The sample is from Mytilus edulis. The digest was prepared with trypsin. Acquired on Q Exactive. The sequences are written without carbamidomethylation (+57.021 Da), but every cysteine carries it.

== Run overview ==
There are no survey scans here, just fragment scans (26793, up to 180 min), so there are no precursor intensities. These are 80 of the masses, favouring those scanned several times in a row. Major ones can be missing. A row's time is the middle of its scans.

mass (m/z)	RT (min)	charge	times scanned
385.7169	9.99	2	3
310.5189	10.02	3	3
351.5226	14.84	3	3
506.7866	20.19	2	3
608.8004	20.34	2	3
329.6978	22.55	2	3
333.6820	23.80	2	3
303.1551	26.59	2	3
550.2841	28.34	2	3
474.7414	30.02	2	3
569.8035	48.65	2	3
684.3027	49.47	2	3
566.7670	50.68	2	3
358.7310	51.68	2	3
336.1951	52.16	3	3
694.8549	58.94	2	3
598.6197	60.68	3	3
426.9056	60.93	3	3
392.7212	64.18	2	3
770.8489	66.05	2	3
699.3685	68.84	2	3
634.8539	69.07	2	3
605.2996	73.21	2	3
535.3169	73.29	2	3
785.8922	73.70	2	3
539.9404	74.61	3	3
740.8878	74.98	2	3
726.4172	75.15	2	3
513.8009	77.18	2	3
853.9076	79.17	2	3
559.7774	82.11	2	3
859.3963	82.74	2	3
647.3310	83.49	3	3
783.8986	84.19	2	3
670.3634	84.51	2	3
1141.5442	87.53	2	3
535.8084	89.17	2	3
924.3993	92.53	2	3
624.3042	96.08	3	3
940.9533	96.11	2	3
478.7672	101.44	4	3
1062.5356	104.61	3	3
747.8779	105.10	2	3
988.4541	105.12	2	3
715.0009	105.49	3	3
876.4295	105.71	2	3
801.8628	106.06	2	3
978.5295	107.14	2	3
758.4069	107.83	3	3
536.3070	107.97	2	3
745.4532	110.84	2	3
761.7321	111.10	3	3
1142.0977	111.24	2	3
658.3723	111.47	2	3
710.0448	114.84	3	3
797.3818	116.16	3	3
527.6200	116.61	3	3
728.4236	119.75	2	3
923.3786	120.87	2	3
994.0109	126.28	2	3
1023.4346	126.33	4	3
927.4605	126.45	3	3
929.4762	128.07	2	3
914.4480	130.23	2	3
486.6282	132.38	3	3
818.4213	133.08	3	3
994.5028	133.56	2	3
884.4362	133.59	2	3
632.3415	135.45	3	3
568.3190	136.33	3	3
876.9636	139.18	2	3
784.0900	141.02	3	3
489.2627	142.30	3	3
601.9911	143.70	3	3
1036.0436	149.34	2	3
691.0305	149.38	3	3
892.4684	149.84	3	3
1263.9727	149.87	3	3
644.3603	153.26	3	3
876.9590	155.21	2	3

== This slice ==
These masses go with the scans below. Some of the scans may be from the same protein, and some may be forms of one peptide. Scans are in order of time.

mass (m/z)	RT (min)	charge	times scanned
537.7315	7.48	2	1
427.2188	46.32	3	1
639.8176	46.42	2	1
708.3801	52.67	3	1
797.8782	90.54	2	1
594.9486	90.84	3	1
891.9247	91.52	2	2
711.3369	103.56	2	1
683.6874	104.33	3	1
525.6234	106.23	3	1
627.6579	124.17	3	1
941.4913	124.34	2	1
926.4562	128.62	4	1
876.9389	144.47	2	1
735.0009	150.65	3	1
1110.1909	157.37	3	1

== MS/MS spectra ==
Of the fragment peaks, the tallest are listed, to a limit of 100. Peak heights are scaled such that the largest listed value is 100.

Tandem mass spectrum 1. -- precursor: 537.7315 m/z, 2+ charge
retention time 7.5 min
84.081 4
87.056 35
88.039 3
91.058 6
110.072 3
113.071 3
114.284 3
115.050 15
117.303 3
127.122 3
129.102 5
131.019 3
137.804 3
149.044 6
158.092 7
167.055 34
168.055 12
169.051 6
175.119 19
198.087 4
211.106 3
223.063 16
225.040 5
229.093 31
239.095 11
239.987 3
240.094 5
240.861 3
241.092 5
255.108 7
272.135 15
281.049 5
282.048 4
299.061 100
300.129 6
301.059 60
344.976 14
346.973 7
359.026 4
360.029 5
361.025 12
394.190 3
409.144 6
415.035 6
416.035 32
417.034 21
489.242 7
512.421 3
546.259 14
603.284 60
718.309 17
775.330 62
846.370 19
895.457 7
Candidate: GGNAGDGGGAADR
Estimated confidence: secure, 99%
Peak assignments: 175.119: y1; 489.242: y5; 546.259: y6; 603.284: y7; 718.309: y8; 775.330: y9; 846.370: y10; 115.050: b2; 229.093: b3; 300.129: b4; 158.092: y1-NH3; 272.135: y2-H2O; 87.056: a2; 88.039: immonium D

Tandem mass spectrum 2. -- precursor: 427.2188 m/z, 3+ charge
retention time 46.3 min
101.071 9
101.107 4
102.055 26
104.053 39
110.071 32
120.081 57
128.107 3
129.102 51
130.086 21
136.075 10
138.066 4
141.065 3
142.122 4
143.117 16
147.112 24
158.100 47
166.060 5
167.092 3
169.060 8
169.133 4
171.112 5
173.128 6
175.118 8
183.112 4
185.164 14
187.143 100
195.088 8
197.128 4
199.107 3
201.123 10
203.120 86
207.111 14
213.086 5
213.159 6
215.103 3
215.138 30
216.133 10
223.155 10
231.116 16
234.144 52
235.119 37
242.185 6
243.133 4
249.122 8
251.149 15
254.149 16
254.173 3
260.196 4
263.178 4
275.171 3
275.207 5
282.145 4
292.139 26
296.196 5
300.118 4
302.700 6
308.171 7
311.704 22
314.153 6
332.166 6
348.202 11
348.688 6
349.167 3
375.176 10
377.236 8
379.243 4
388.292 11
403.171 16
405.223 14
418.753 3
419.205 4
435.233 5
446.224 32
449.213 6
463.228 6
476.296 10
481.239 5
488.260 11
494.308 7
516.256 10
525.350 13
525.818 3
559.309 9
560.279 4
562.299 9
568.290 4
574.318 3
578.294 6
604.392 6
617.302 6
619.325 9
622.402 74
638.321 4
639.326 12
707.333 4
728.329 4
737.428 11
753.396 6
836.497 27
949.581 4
Candidate: EGIEPGHIPDSK isolated at M+1
Estimated confidence: secure, 99%
Peak assignments: 147.112: y1; 234.144: y2; 349.167: y3; 446.224: y4; 559.309: y5; 348.688: y6++; 753.396: y7; 129.102: y1-H2O; 130.086: y1-NH3; 216.133: y2-H2O; 215.103: y4-NH3++; 481.239: y9-H2O++; 169.060: b2-H2O; 282.145: b3-H2O; 102.055: a1; 101.107: immonium K; 110.071: immonium H

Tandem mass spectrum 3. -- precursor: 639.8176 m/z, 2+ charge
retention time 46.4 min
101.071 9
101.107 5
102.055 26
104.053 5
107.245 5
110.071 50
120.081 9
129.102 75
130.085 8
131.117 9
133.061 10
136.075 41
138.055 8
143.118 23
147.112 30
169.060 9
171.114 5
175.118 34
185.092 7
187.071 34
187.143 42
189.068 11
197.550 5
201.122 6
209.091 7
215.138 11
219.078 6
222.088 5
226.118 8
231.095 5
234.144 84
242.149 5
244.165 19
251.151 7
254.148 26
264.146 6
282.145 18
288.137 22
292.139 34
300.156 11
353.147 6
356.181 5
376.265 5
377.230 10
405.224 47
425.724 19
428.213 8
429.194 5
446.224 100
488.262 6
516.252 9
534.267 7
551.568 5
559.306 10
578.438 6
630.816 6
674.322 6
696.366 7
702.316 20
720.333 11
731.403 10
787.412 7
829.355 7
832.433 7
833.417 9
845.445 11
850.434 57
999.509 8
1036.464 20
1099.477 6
Candidate: EGIEPGHIPDSK
Estimated confidence: secure, 99%
Peak assignments: 147.112: y1; 234.144: y2; 446.224: y4; 559.306: y5; 696.366: y6; 850.434: y8; 425.724: y8++; 187.071: b2; 300.156: b3; 429.194: b4; 720.333: b7; 833.417: b8; 129.102: y1-H2O; 130.085: y1-NH3; 428.213: y4-H2O; 832.433: y8-H2O; 169.060: b2-H2O; 282.145: b3-H2O; 702.316: b7-H2O; 102.055: a1; 630.816: precursor-H2O++; 143.118: internal GI-CO; 171.114: internal GI; 251.151: internal HI; 292.139: internal PGH; 405.224: internal PGHI; 101.107: immonium K; 110.071: immonium H

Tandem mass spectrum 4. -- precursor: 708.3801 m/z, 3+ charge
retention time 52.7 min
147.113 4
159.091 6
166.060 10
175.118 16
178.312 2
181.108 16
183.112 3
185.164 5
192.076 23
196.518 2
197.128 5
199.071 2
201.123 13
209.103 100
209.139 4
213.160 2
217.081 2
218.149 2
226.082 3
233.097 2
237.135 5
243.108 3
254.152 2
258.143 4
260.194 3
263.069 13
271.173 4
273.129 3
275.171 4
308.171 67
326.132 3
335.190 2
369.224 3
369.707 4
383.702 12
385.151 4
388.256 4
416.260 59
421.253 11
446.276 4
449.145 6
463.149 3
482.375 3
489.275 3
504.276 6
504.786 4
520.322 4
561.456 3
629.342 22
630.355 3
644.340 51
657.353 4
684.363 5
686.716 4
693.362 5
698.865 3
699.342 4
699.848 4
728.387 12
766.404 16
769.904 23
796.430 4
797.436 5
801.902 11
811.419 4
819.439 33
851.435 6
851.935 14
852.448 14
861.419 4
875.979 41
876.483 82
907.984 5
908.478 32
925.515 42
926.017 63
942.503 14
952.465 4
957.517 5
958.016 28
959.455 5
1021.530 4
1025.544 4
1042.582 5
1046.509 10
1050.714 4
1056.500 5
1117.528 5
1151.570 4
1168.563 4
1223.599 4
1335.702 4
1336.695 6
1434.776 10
Candidate: AHVIVM[Oxidation]AATNRPNSIDGALR isolated at M+1
Estimated confidence: secure, 99%
Peak assignments: 175.118: y1; 416.260: y4; 942.503: y9; 657.353: y12++; 728.387: y14++; 801.902: y15++; 851.435: y16++; 907.984: y17++; 957.517: y18++; 209.103: b2; 308.171: b3; 421.253: b4; 520.322: b5; 369.707: b7++; 796.430: b15++; 271.173: y2-NH3; 684.363: y13-NH3++; 769.904: y15-CH4SO++; 819.439: y16-CH4SO++; 875.979: y17-CH4SO++; 925.515: y18-CH4SO++; 181.108: a2; 851.935: y16++ M+1; 876.483: y17-CH4SO++ M+1; 908.478: y17++ M+1; 926.017: y18-CH4SO++ M+1; 958.016: y18++ M+1

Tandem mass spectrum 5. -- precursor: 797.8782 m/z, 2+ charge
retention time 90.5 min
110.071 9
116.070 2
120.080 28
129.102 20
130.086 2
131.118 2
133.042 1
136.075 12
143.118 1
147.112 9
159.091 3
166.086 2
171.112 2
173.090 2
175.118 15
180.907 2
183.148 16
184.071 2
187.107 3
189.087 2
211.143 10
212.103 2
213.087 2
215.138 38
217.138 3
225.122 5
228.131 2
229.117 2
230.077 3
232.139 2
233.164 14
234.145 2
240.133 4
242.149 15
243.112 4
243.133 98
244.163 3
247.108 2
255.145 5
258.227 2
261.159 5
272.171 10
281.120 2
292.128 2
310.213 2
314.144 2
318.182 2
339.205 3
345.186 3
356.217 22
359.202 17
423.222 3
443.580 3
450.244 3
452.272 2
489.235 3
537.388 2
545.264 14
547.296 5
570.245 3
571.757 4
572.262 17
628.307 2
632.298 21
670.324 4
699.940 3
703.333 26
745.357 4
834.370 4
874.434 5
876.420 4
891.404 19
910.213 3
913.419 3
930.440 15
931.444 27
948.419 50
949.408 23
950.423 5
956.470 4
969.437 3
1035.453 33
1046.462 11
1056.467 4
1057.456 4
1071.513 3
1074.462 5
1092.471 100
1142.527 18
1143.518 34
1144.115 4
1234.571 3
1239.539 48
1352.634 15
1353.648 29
Candidate: LELFGSGGMASGESPR
Estimated confidence: secure, 99%
Peak assignments: 175.118: y1; 272.171: y2; 359.202: y3; 545.264: y5; 632.298: y6; 703.333: y7; 834.370: y8; 891.404: y9; 948.419: y10; 1035.453: y11; 1092.471: y12; 1239.539: y13; 1352.634: y14; 243.133: b2; 356.217: b3; 255.145: y2-NH3; 1074.462: y12-H2O; 225.122: b2-H2O; 215.138: a2; 233.164: internal LF-CO; 261.159: internal LF; 292.128: internal FGS; 318.182: internal LFG; 120.080: immonium F

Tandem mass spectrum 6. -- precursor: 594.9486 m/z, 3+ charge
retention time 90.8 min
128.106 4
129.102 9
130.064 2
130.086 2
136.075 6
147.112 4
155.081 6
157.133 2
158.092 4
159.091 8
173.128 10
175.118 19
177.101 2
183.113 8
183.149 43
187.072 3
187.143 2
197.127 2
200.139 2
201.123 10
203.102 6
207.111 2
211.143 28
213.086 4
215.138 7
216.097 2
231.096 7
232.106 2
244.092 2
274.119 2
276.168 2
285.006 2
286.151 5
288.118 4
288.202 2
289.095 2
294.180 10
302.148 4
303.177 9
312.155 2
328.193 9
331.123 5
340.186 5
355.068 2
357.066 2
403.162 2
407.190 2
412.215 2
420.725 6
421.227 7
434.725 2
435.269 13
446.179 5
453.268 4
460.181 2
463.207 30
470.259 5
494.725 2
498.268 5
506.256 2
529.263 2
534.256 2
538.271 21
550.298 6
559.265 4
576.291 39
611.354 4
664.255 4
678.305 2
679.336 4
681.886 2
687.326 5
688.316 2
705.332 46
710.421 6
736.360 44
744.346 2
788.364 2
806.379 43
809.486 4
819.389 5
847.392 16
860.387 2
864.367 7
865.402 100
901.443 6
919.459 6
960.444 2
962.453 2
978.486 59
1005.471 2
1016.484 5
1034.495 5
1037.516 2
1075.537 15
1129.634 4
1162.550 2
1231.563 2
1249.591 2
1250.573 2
Candidate: VTEGFSGADLTEICQR
Estimated confidence: secure, 99%
Peak assignments: 175.118: y1; 303.177: y2; 463.207: y3; 232.106: y3++; 576.291: y4; 705.332: y5; 806.379: y6; 919.459: y7; 1034.495: y8; 1162.550: y10; 1249.591: y11; 201.123: b2; 534.256: b5; 678.305: b7; 864.367: b9; 158.092: y1-NH3; 286.151: y2-NH3; 446.179: y3-NH3; 559.265: y4-NH3; 687.326: y5-H2O; 788.364: y6-H2O; 901.443: y7-H2O; 1016.484: y8-H2O; 1231.563: y11-H2O; 183.113: b2-H2O; 312.155: b3-H2O; 173.128: a2; 506.256: a5; 216.097: internal SGA; 244.092: internal GAD; 288.118: internal TEG; 331.123: internal SGAD; 403.162: internal EIC

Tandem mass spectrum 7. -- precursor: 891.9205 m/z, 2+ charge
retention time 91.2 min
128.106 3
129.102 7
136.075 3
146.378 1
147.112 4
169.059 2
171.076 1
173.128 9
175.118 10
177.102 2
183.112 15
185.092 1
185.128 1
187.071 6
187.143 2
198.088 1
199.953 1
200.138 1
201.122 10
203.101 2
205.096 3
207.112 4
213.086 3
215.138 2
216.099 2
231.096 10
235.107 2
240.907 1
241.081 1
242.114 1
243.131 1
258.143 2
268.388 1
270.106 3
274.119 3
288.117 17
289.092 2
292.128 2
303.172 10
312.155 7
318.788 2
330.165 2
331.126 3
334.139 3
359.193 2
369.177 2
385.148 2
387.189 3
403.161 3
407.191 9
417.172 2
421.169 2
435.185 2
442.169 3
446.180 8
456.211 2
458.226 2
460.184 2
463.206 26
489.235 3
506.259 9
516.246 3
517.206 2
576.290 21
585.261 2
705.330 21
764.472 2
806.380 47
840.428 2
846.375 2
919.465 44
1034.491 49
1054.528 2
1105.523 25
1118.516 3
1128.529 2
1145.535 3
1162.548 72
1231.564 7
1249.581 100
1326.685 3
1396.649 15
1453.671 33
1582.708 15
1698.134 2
The same neutral mass as scan 6, in a different charge state and at about the same time. The peaks in common include scan 6's y3, y4, y5, y6, y7, y8, y10 and y11.
Candidate: VTEGFSGADLTEICQR
Estimated confidence: secure, 99%
Peak assignments: 175.118: y1; 463.206: y3; 576.290: y4; 705.330: y5; 806.380: y6; 919.465: y7; 1034.491: y8; 1105.523: y9; 1162.548: y10; 1249.581: y11; 1396.649: y12; 1453.671: y13; 1582.708: y14; 201.122: b2; 330.165: b3; 387.189: b4; 446.180: y3-NH3; 1231.564: y11-H2O; 183.112: b2-H2O; 312.155: b3-H2O; 369.177: b4-H2O; 516.246: b5-H2O; 173.128: a2; 359.193: a4; 169.059: internal EG-H2O; 177.102: internal GF-CO; 187.071: internal EG; 187.143: internal LT-CO; 198.088: internal SGA-H2O; 203.101: internal TE-CO; 205.096: internal GF; 207.112: internal FS-CO; 213.086: internal TE-H2O; 215.138: internal LT; 216.099: internal SGA; 231.096: internal TE; 235.107: internal FS; 243.131: internal EI; 270.106: internal TEG-H2O; 274.119: internal IC; 288.117: internal TEG; 292.128: internal GFS; 331.126: internal SGAD; 334.139: internal EGF; 403.161: internal EIC; 421.169: internal EGFS; 435.185: internal TEGF

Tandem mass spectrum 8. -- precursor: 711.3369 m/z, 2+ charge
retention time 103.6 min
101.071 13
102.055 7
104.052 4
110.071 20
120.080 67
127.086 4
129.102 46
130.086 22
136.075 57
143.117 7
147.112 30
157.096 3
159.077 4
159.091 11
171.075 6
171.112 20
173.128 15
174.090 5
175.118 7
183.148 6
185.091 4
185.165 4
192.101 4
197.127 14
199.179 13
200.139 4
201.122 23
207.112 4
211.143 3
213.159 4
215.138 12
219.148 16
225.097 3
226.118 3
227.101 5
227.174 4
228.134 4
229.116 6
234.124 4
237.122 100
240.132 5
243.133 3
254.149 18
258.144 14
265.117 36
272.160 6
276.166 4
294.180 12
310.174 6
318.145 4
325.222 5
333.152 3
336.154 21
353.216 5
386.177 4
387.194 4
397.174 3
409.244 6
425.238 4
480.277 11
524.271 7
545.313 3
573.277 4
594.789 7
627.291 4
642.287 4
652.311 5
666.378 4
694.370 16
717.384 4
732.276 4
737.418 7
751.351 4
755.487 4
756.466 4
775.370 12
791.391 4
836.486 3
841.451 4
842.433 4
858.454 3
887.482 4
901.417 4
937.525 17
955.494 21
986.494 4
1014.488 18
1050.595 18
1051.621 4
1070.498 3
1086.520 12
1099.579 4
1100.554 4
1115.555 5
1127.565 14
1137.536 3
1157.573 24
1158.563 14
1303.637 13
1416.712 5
Candidate: TYAMNFGLDYVK
Estimated confidence: probable, 90%
Peak assignments: 147.112: y1; 409.244: y3; 524.271: y4; 694.370: y6; 841.451: y7; 955.494: y8; 1086.520: y9; 1157.573: y10; 265.117: b2; 336.154: b3; 129.102: y1-H2O; 130.086: y1-NH3; 652.311: y11-NH3++; 318.145: b3-H2O; 237.122: a2; 143.117: internal GL-CO; 171.112: internal GL; 201.122: internal LD-CO; 229.116: internal LD; 104.052: immonium M; 120.080: immonium F; 136.075: immonium Y

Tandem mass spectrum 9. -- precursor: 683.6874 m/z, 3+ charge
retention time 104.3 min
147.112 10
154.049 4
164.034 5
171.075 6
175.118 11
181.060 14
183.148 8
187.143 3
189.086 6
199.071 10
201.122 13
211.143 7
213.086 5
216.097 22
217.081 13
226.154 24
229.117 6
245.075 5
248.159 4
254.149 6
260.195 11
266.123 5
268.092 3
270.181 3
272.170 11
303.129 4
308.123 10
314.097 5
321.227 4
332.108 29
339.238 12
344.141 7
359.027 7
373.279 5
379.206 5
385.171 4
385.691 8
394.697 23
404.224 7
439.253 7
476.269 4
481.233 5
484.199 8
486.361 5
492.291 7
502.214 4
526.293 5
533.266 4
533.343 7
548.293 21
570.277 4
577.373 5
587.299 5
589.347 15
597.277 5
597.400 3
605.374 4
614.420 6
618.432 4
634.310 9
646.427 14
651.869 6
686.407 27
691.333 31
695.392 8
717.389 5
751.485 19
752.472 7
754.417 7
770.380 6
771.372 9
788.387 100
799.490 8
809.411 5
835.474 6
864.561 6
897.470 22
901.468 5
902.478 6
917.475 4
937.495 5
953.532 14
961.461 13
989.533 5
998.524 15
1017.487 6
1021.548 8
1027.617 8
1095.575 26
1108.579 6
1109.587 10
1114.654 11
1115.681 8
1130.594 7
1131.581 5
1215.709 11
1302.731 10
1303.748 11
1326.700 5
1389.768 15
Candidate: SQSEDLSSTSYLHQLLLK
Estimated confidence: secure, 99%
Peak assignments: 147.112: y1; 260.195: y2; 373.279: y3; 187.143: y3++; 486.361: y4; 614.420: y5; 751.485: y6; 864.561: y7; 1027.617: y8; 1114.654: y9; 1215.709: y10; 1302.731: y11; 651.869: y11++; 1389.768: y12; 695.392: y12++; 917.475: y16++; 216.097: b2; 303.129: b3; 597.400: y5-NH3; 199.071: b2-NH3
Further peaks fit a co-eluting peptide: GTIDDIPKLPPLPGTETQR [z=3] - 175.118: y1; 404.224: y3; 502.214: b5; 533.266: y4; 634.310: y5; 691.333: y6; 788.387: y7; 901.468: y8; 998.524: y9; 1095.575: y10

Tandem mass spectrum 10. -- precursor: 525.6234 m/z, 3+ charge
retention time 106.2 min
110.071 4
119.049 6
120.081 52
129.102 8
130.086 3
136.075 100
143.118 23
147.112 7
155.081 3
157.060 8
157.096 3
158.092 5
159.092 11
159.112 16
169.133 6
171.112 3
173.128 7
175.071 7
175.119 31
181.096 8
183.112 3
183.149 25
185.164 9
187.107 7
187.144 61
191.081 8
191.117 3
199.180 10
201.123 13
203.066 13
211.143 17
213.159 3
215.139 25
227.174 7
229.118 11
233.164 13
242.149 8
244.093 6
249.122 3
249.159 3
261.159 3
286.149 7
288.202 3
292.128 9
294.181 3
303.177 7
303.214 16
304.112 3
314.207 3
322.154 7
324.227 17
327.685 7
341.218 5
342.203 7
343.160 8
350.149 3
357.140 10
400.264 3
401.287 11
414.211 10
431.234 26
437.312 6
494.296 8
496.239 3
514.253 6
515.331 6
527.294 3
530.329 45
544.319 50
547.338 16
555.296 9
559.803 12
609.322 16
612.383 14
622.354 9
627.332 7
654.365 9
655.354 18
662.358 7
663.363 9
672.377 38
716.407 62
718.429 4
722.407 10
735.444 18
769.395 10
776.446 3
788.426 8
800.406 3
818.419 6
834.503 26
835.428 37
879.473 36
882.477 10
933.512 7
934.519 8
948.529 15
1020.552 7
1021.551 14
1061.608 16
Candidate: SDTPILLYQLQQR
Estimated confidence: secure, 99%
Peak assignments: 175.119: y1; 303.177: y2; 431.234: y3; 544.319: y4; 672.377: y5; 948.529: y7; 1061.608: y8; 203.066: b2; 304.112: b3; 514.253: b5; 627.332: b6; 158.092: y1-NH3; 286.149: y2-NH3; 414.211: y3-NH3; 527.294: y4-NH3; 655.354: y5-NH3; 818.419: y6-NH3; 496.239: b5-H2O; 609.322: b6-H2O; 722.407: b7-H2O; 175.071: a2; 324.227: internal PIL; 437.312: internal PILL; 136.075: immonium Y

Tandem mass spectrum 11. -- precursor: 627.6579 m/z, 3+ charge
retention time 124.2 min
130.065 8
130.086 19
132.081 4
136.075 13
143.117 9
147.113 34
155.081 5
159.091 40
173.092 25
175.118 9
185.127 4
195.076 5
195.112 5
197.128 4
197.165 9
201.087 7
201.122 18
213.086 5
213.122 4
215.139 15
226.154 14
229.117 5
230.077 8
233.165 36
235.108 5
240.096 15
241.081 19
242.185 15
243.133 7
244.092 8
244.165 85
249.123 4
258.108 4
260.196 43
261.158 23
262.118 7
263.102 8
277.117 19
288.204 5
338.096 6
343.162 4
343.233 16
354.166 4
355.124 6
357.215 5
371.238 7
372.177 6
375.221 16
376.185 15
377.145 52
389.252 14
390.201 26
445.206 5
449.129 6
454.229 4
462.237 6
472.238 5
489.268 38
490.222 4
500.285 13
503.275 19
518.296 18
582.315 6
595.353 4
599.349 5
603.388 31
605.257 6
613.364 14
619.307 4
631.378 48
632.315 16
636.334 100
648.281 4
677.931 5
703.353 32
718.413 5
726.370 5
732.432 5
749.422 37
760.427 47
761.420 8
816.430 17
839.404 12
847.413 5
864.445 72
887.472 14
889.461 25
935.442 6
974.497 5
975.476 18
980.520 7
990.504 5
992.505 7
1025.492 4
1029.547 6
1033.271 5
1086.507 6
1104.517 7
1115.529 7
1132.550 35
Candidate: KLFELEEQDLFNDLK
Estimated confidence: secure, 99%
Peak assignments: 147.113: y1; 260.196: y2; 375.221: y3; 489.268: y4; 636.334: y5; 749.422: y6; 864.445: y7; 992.505: y8; 242.185: b2; 389.252: b3; 518.296: b4; 631.378: b5; 760.427: b6; 889.461: b7; 1132.550: b9; 130.086: y1-NH3; 357.215: y3-H2O; 472.238: y4-NH3; 619.307: y5-NH3; 847.413: y7-NH3; 974.497: y8-H2O; 975.476: y8-NH3; 1104.517: y9-NH3; 371.238: b3-H2O; 500.285: b4-H2O; 613.364: b5-H2O; 1115.529: b9-NH3; 603.388: a5; 732.432: a6; 201.122: internal DL-CO; 215.139: internal EL-CO; 229.117: internal DL; 230.077: internal ND; 233.165: internal LF-CO; 240.096: internal EQ-H2O; 243.133: internal EL; 244.092: internal QD; 249.123: internal FE-CO; 258.108: internal EQ; 261.158: internal LF; 262.118: internal FN; 277.117: internal FE; 343.162: internal NDL; 354.166: internal ELE-H2O; 372.177: internal ELE; 376.185: internal DLF; 377.145: internal FND; 390.201: internal LFE

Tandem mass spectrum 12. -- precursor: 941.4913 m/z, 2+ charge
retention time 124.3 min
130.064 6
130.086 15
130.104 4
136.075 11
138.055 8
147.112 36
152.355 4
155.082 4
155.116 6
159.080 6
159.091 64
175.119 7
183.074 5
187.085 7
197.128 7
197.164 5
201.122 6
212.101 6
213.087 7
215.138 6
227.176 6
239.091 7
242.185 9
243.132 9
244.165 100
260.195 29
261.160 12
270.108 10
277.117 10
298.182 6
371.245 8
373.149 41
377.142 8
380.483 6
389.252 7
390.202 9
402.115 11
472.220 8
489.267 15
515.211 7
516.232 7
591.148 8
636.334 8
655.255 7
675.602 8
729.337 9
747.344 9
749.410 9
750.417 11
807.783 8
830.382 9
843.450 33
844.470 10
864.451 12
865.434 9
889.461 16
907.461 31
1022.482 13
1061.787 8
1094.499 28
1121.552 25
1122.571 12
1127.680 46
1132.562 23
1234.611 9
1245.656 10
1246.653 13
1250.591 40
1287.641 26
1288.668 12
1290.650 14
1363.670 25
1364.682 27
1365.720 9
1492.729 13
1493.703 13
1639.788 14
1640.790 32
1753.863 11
Candidate: KLFELEEQDLFNDLK isolated at M+1
Estimated confidence: secure, 99%
Peak assignments: 147.112: y1; 260.195: y2; 489.267: y4; 636.334: y5; 749.410: y6; 864.451: y7; 1121.552: y9; 1250.591: y10; 1363.670: y11; 1492.729: y12; 1639.788: y13; 242.185: b2; 389.252: b3; 889.461: b7; 1132.562: b9; 1245.656: b10; 130.086: y1-NH3; 371.245: b3-H2O; 377.142: internal FND; 390.202: internal LFE; 750.417: y6 M+1; 1246.653: b10 M+1; 1364.682: y11 M+1; 1640.790: y13 M+1

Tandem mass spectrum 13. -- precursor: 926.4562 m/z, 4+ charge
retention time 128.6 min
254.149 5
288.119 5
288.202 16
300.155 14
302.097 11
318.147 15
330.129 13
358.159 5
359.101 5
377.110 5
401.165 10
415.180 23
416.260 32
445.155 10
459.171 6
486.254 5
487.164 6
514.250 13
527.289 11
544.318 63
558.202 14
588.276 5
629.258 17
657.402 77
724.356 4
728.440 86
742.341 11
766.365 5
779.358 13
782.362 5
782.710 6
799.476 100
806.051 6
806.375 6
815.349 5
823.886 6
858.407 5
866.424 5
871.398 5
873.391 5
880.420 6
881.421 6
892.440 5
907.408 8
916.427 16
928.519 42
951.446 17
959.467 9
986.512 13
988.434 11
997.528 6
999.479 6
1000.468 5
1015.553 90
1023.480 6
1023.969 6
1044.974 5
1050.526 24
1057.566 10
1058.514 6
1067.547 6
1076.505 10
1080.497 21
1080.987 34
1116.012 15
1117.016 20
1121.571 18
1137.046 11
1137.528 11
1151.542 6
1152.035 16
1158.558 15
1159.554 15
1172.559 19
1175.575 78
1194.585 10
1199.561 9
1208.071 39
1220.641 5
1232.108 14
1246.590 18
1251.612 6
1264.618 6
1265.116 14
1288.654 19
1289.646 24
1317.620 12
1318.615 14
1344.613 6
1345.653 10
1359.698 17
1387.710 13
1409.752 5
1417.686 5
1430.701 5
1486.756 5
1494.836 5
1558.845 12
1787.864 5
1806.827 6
Candidate: LADDVDLEQVASETHGHVGADLAALCSEAALQQIR
Estimated confidence: secure, 99%
Peak assignments: 288.202: y2; 416.260: y3; 544.318: y4; 657.402: y5; 728.440: y6; 799.476: y7; 928.519: y8; 1015.553: y9; 1175.575: y10; 1288.654: y11; 1359.698: y12; 880.420: y33++++; 300.155: b3; 415.180: b4; 514.250: b5; 871.398: b8; 1080.497: b21++; 1137.046: b22++; 1172.559: b23++; 1208.071: b24++; 1264.618: b25++; 1344.613: b26++; 527.289: y4-NH3; 997.528: y9-H2O; 1158.558: y10-NH3; 724.356: b7-H2O; 1151.542: b11-H2O; 1199.561: b24-NH3++; 486.254: a5; 288.119: internal ASE; 302.097: internal ADD; 330.129: internal DDV; 358.159: internal DLE; 359.101: internal CSE-H2O; 377.110: internal CSE; 401.165: internal ADDV; 445.155: internal DDVD; 1159.554: y10-NH3 M+1; 1265.116: b25++ M+1; 1289.646: y11 M+1

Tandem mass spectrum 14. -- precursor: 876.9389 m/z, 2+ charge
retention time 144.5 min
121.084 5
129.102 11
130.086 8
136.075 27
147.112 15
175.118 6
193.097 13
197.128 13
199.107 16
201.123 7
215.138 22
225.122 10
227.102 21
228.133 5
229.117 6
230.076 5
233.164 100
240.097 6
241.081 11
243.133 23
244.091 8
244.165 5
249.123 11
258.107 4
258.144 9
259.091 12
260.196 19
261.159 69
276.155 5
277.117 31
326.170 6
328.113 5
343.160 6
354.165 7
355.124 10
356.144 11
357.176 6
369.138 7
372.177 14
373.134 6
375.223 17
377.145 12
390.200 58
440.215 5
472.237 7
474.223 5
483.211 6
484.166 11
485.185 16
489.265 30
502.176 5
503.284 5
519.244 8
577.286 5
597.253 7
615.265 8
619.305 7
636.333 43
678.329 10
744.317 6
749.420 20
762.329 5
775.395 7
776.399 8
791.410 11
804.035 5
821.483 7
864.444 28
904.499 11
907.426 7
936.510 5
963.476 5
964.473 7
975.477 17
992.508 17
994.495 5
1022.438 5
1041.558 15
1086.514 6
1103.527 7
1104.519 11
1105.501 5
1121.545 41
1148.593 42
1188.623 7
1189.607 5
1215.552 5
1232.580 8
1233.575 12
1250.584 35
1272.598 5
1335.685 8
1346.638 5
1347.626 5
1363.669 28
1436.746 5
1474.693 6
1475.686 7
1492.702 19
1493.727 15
Relative to scan 11, this peptide measures about 128.09 Da lighter. Shared peaks include that scan's y1, y2, y3, y4, y5, y6, y7 and y8. Shifted by that mass: scan 11's b3 to 261.159 (b2 here), b4 to 390.200 (b3 here), b5 to 503.284 (b4 here).
Candidate: LFELEEQDLFNDLK
Estimated confidence: secure, 99%
Peak assignments: 147.112: y1; 260.196: y2; 375.223: y3; 489.265: y4; 636.333: y5; 749.420: y6; 864.444: y7; 992.508: y8; 1121.545: y9; 1250.584: y10; 1363.669: y11; 1492.702: y12; 261.159: b2; 390.200: b3; 503.284: b4; 129.102: y1-H2O; 130.086: y1-NH3; 472.237: y4-NH3; 619.305: y5-NH3; 975.477: y8-NH3; 1103.527: y9-H2O; 1104.519: y9-NH3; 1232.580: y10-H2O; 1346.638: y11-NH3; 1474.693: y12-H2O; 233.164: a2; 201.123: internal DL-CO; 215.138: internal EL-CO; 225.122: internal EL-H2O; 229.117: internal DL; 230.076: internal ND; 240.097: internal EQ-H2O; 241.081: internal EE-H2O; 243.133: internal EL; 244.091: internal QD; 249.123: internal FE-CO; 258.107: internal EQ; 259.091: internal EE; 277.117: internal FE; 343.160: internal NDL; 354.165: internal ELE-H2O; 355.124: internal EQD-H2O; 357.176: internal QDL; 372.177: internal ELE; 373.134: internal EQD; 377.145: internal FND; 502.176: internal EEQD; 519.244: internal FELE; 1233.575: y10-H2O M+1; 1475.686: y12-H2O M+1

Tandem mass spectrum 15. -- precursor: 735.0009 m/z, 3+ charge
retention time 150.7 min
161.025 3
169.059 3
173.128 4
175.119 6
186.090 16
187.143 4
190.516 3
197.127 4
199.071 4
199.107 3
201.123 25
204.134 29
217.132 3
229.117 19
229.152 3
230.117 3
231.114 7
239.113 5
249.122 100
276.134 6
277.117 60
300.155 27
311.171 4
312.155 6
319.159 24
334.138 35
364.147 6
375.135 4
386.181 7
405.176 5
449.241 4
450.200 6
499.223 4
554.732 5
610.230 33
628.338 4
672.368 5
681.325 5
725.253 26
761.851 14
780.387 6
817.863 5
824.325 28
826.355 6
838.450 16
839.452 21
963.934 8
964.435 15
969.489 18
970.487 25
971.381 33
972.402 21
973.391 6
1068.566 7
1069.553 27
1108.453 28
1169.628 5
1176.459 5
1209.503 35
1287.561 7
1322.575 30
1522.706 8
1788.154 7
Candidate: FEGAFESLLTHFVDCMDGK
Estimated confidence: secure, 99%
Peak assignments: 204.134: y2; 319.159: y3; 450.200: y4; 610.230: y5; 725.253: y6; 824.325: y7; 971.381: y8; 1108.453: y9; 554.732: y9++; 1209.503: y10; 1322.575: y11; 1522.706: y13; 761.851: y13++; 963.934: y17++; 277.117: b2; 334.138: b3; 405.176: b4; 817.863: y14-NH3++; 681.325: b12-H2O++; 249.122: a2; 173.128: internal SL-CO; 201.123: internal SL; 239.113: internal TH; 276.134: internal GAF; 364.147: internal FES; 375.135: internal VDC; 386.181: internal THF; 964.435: y17++ M+1

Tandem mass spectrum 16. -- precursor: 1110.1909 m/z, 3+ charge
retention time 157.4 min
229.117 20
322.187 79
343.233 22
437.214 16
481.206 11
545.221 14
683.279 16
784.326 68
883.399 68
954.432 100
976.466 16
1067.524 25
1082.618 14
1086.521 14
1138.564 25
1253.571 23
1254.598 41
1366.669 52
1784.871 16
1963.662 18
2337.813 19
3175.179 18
Candidate: EKM[Oxidation]DLIDLEDESIDAEVLDALAVTMDDFR isolated at M+1
Estimated confidence: probable, 90%
Peak assignments: 322.187: y2; 437.214: y3; 683.279: y5; 784.326: y6; 883.399: y7; 954.432: y8; 1067.524: y9; 1138.564: y10; 1253.571: y11; 1366.669: y12; 229.117: internal DL

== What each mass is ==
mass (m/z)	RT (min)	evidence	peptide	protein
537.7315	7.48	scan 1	GGNAGDGGGAADR	VCP (A0A8S3PZ30)
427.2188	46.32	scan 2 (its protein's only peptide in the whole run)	EGIEPGHIPDSK isolated at M+1	Sulfurtransferase (A0A8S3QBF6) (rests on one peptide)
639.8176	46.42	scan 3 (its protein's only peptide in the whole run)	EGIEPGHIPDSK	Sulfurtransferase (A0A8S3QBF6) (rests on one peptide)
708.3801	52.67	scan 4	AHVIVM[Oxidation]AATNRPNSIDGALR isolated at M+1	VCP (A0A8S3PZ30)
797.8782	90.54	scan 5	LELFGSGGMASGESPR	IolG (A0A8S3SU72)
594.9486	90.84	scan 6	VTEGFSGADLTEICQR	VCP (A0A8S3PZ30)
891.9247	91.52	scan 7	VTEGFSGADLTEICQR	VCP (A0A8S3PZ30)
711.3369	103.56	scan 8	TYAMNFGLDYVK	E1.3.3.6 (A0A8S3Q1E4)
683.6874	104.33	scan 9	SQSEDLSSTSYLHQLLLK	E1.3.3.6 (A0A8S3Q1E4)
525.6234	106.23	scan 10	SDTPILLYQLQQR	E1.3.3.6 (A0A8S3Q1E4)
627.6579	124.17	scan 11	KLFELEEQDLFNDLK	EHD1 (A0A8S3VHX9)
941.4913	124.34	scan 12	KLFELEEQDLFNDLK isolated at M+1	EHD1 (A0A8S3VHX9)
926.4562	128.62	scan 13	LADDVDLEQVASETHGHVGADLAALCSEAALQQIR	VCP (A0A8S3PZ30)
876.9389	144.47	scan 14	LFELEEQDLFNDLK	EHD1 (A0A8S3VHX9)
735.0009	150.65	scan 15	FEGAFESLLTHFVDCMDGK	IolG (A0A8S3SU72)
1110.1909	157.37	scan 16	EKM[Oxidation]DLIDLEDESIDAEVLDALAVTMDDFR isolated at M+1	VCP (A0A8S3PZ30)

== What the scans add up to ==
- Scans 1, 4, 6, 7, 13 and 16: 5 peptides of VCP (MEDL_2453, A0A8S3PZ30). These scans cover residues 230-249, 281-344, 478-490 and 569-584 of its 695 residues.
- Scans 5 and 15: 2 peptides of IolG (MEDL_37342, A0A8S3SU72). These scans cover residues 291-306 and 331-349 of its 381 residues.
- Scans 8, 9 and 10: 3 peptides of E1.3.3.6 (MEDL_4434, A0A8S3Q1E4). These scans cover residues 29-41, 50-61 and 154-171 of its 330 residues.
- Scans 11, 12 and 14: 2 peptides of EHD1 (MEDL_68841, A0A8S3VHX9). These scans cover residues 267-281 of its 325 residues.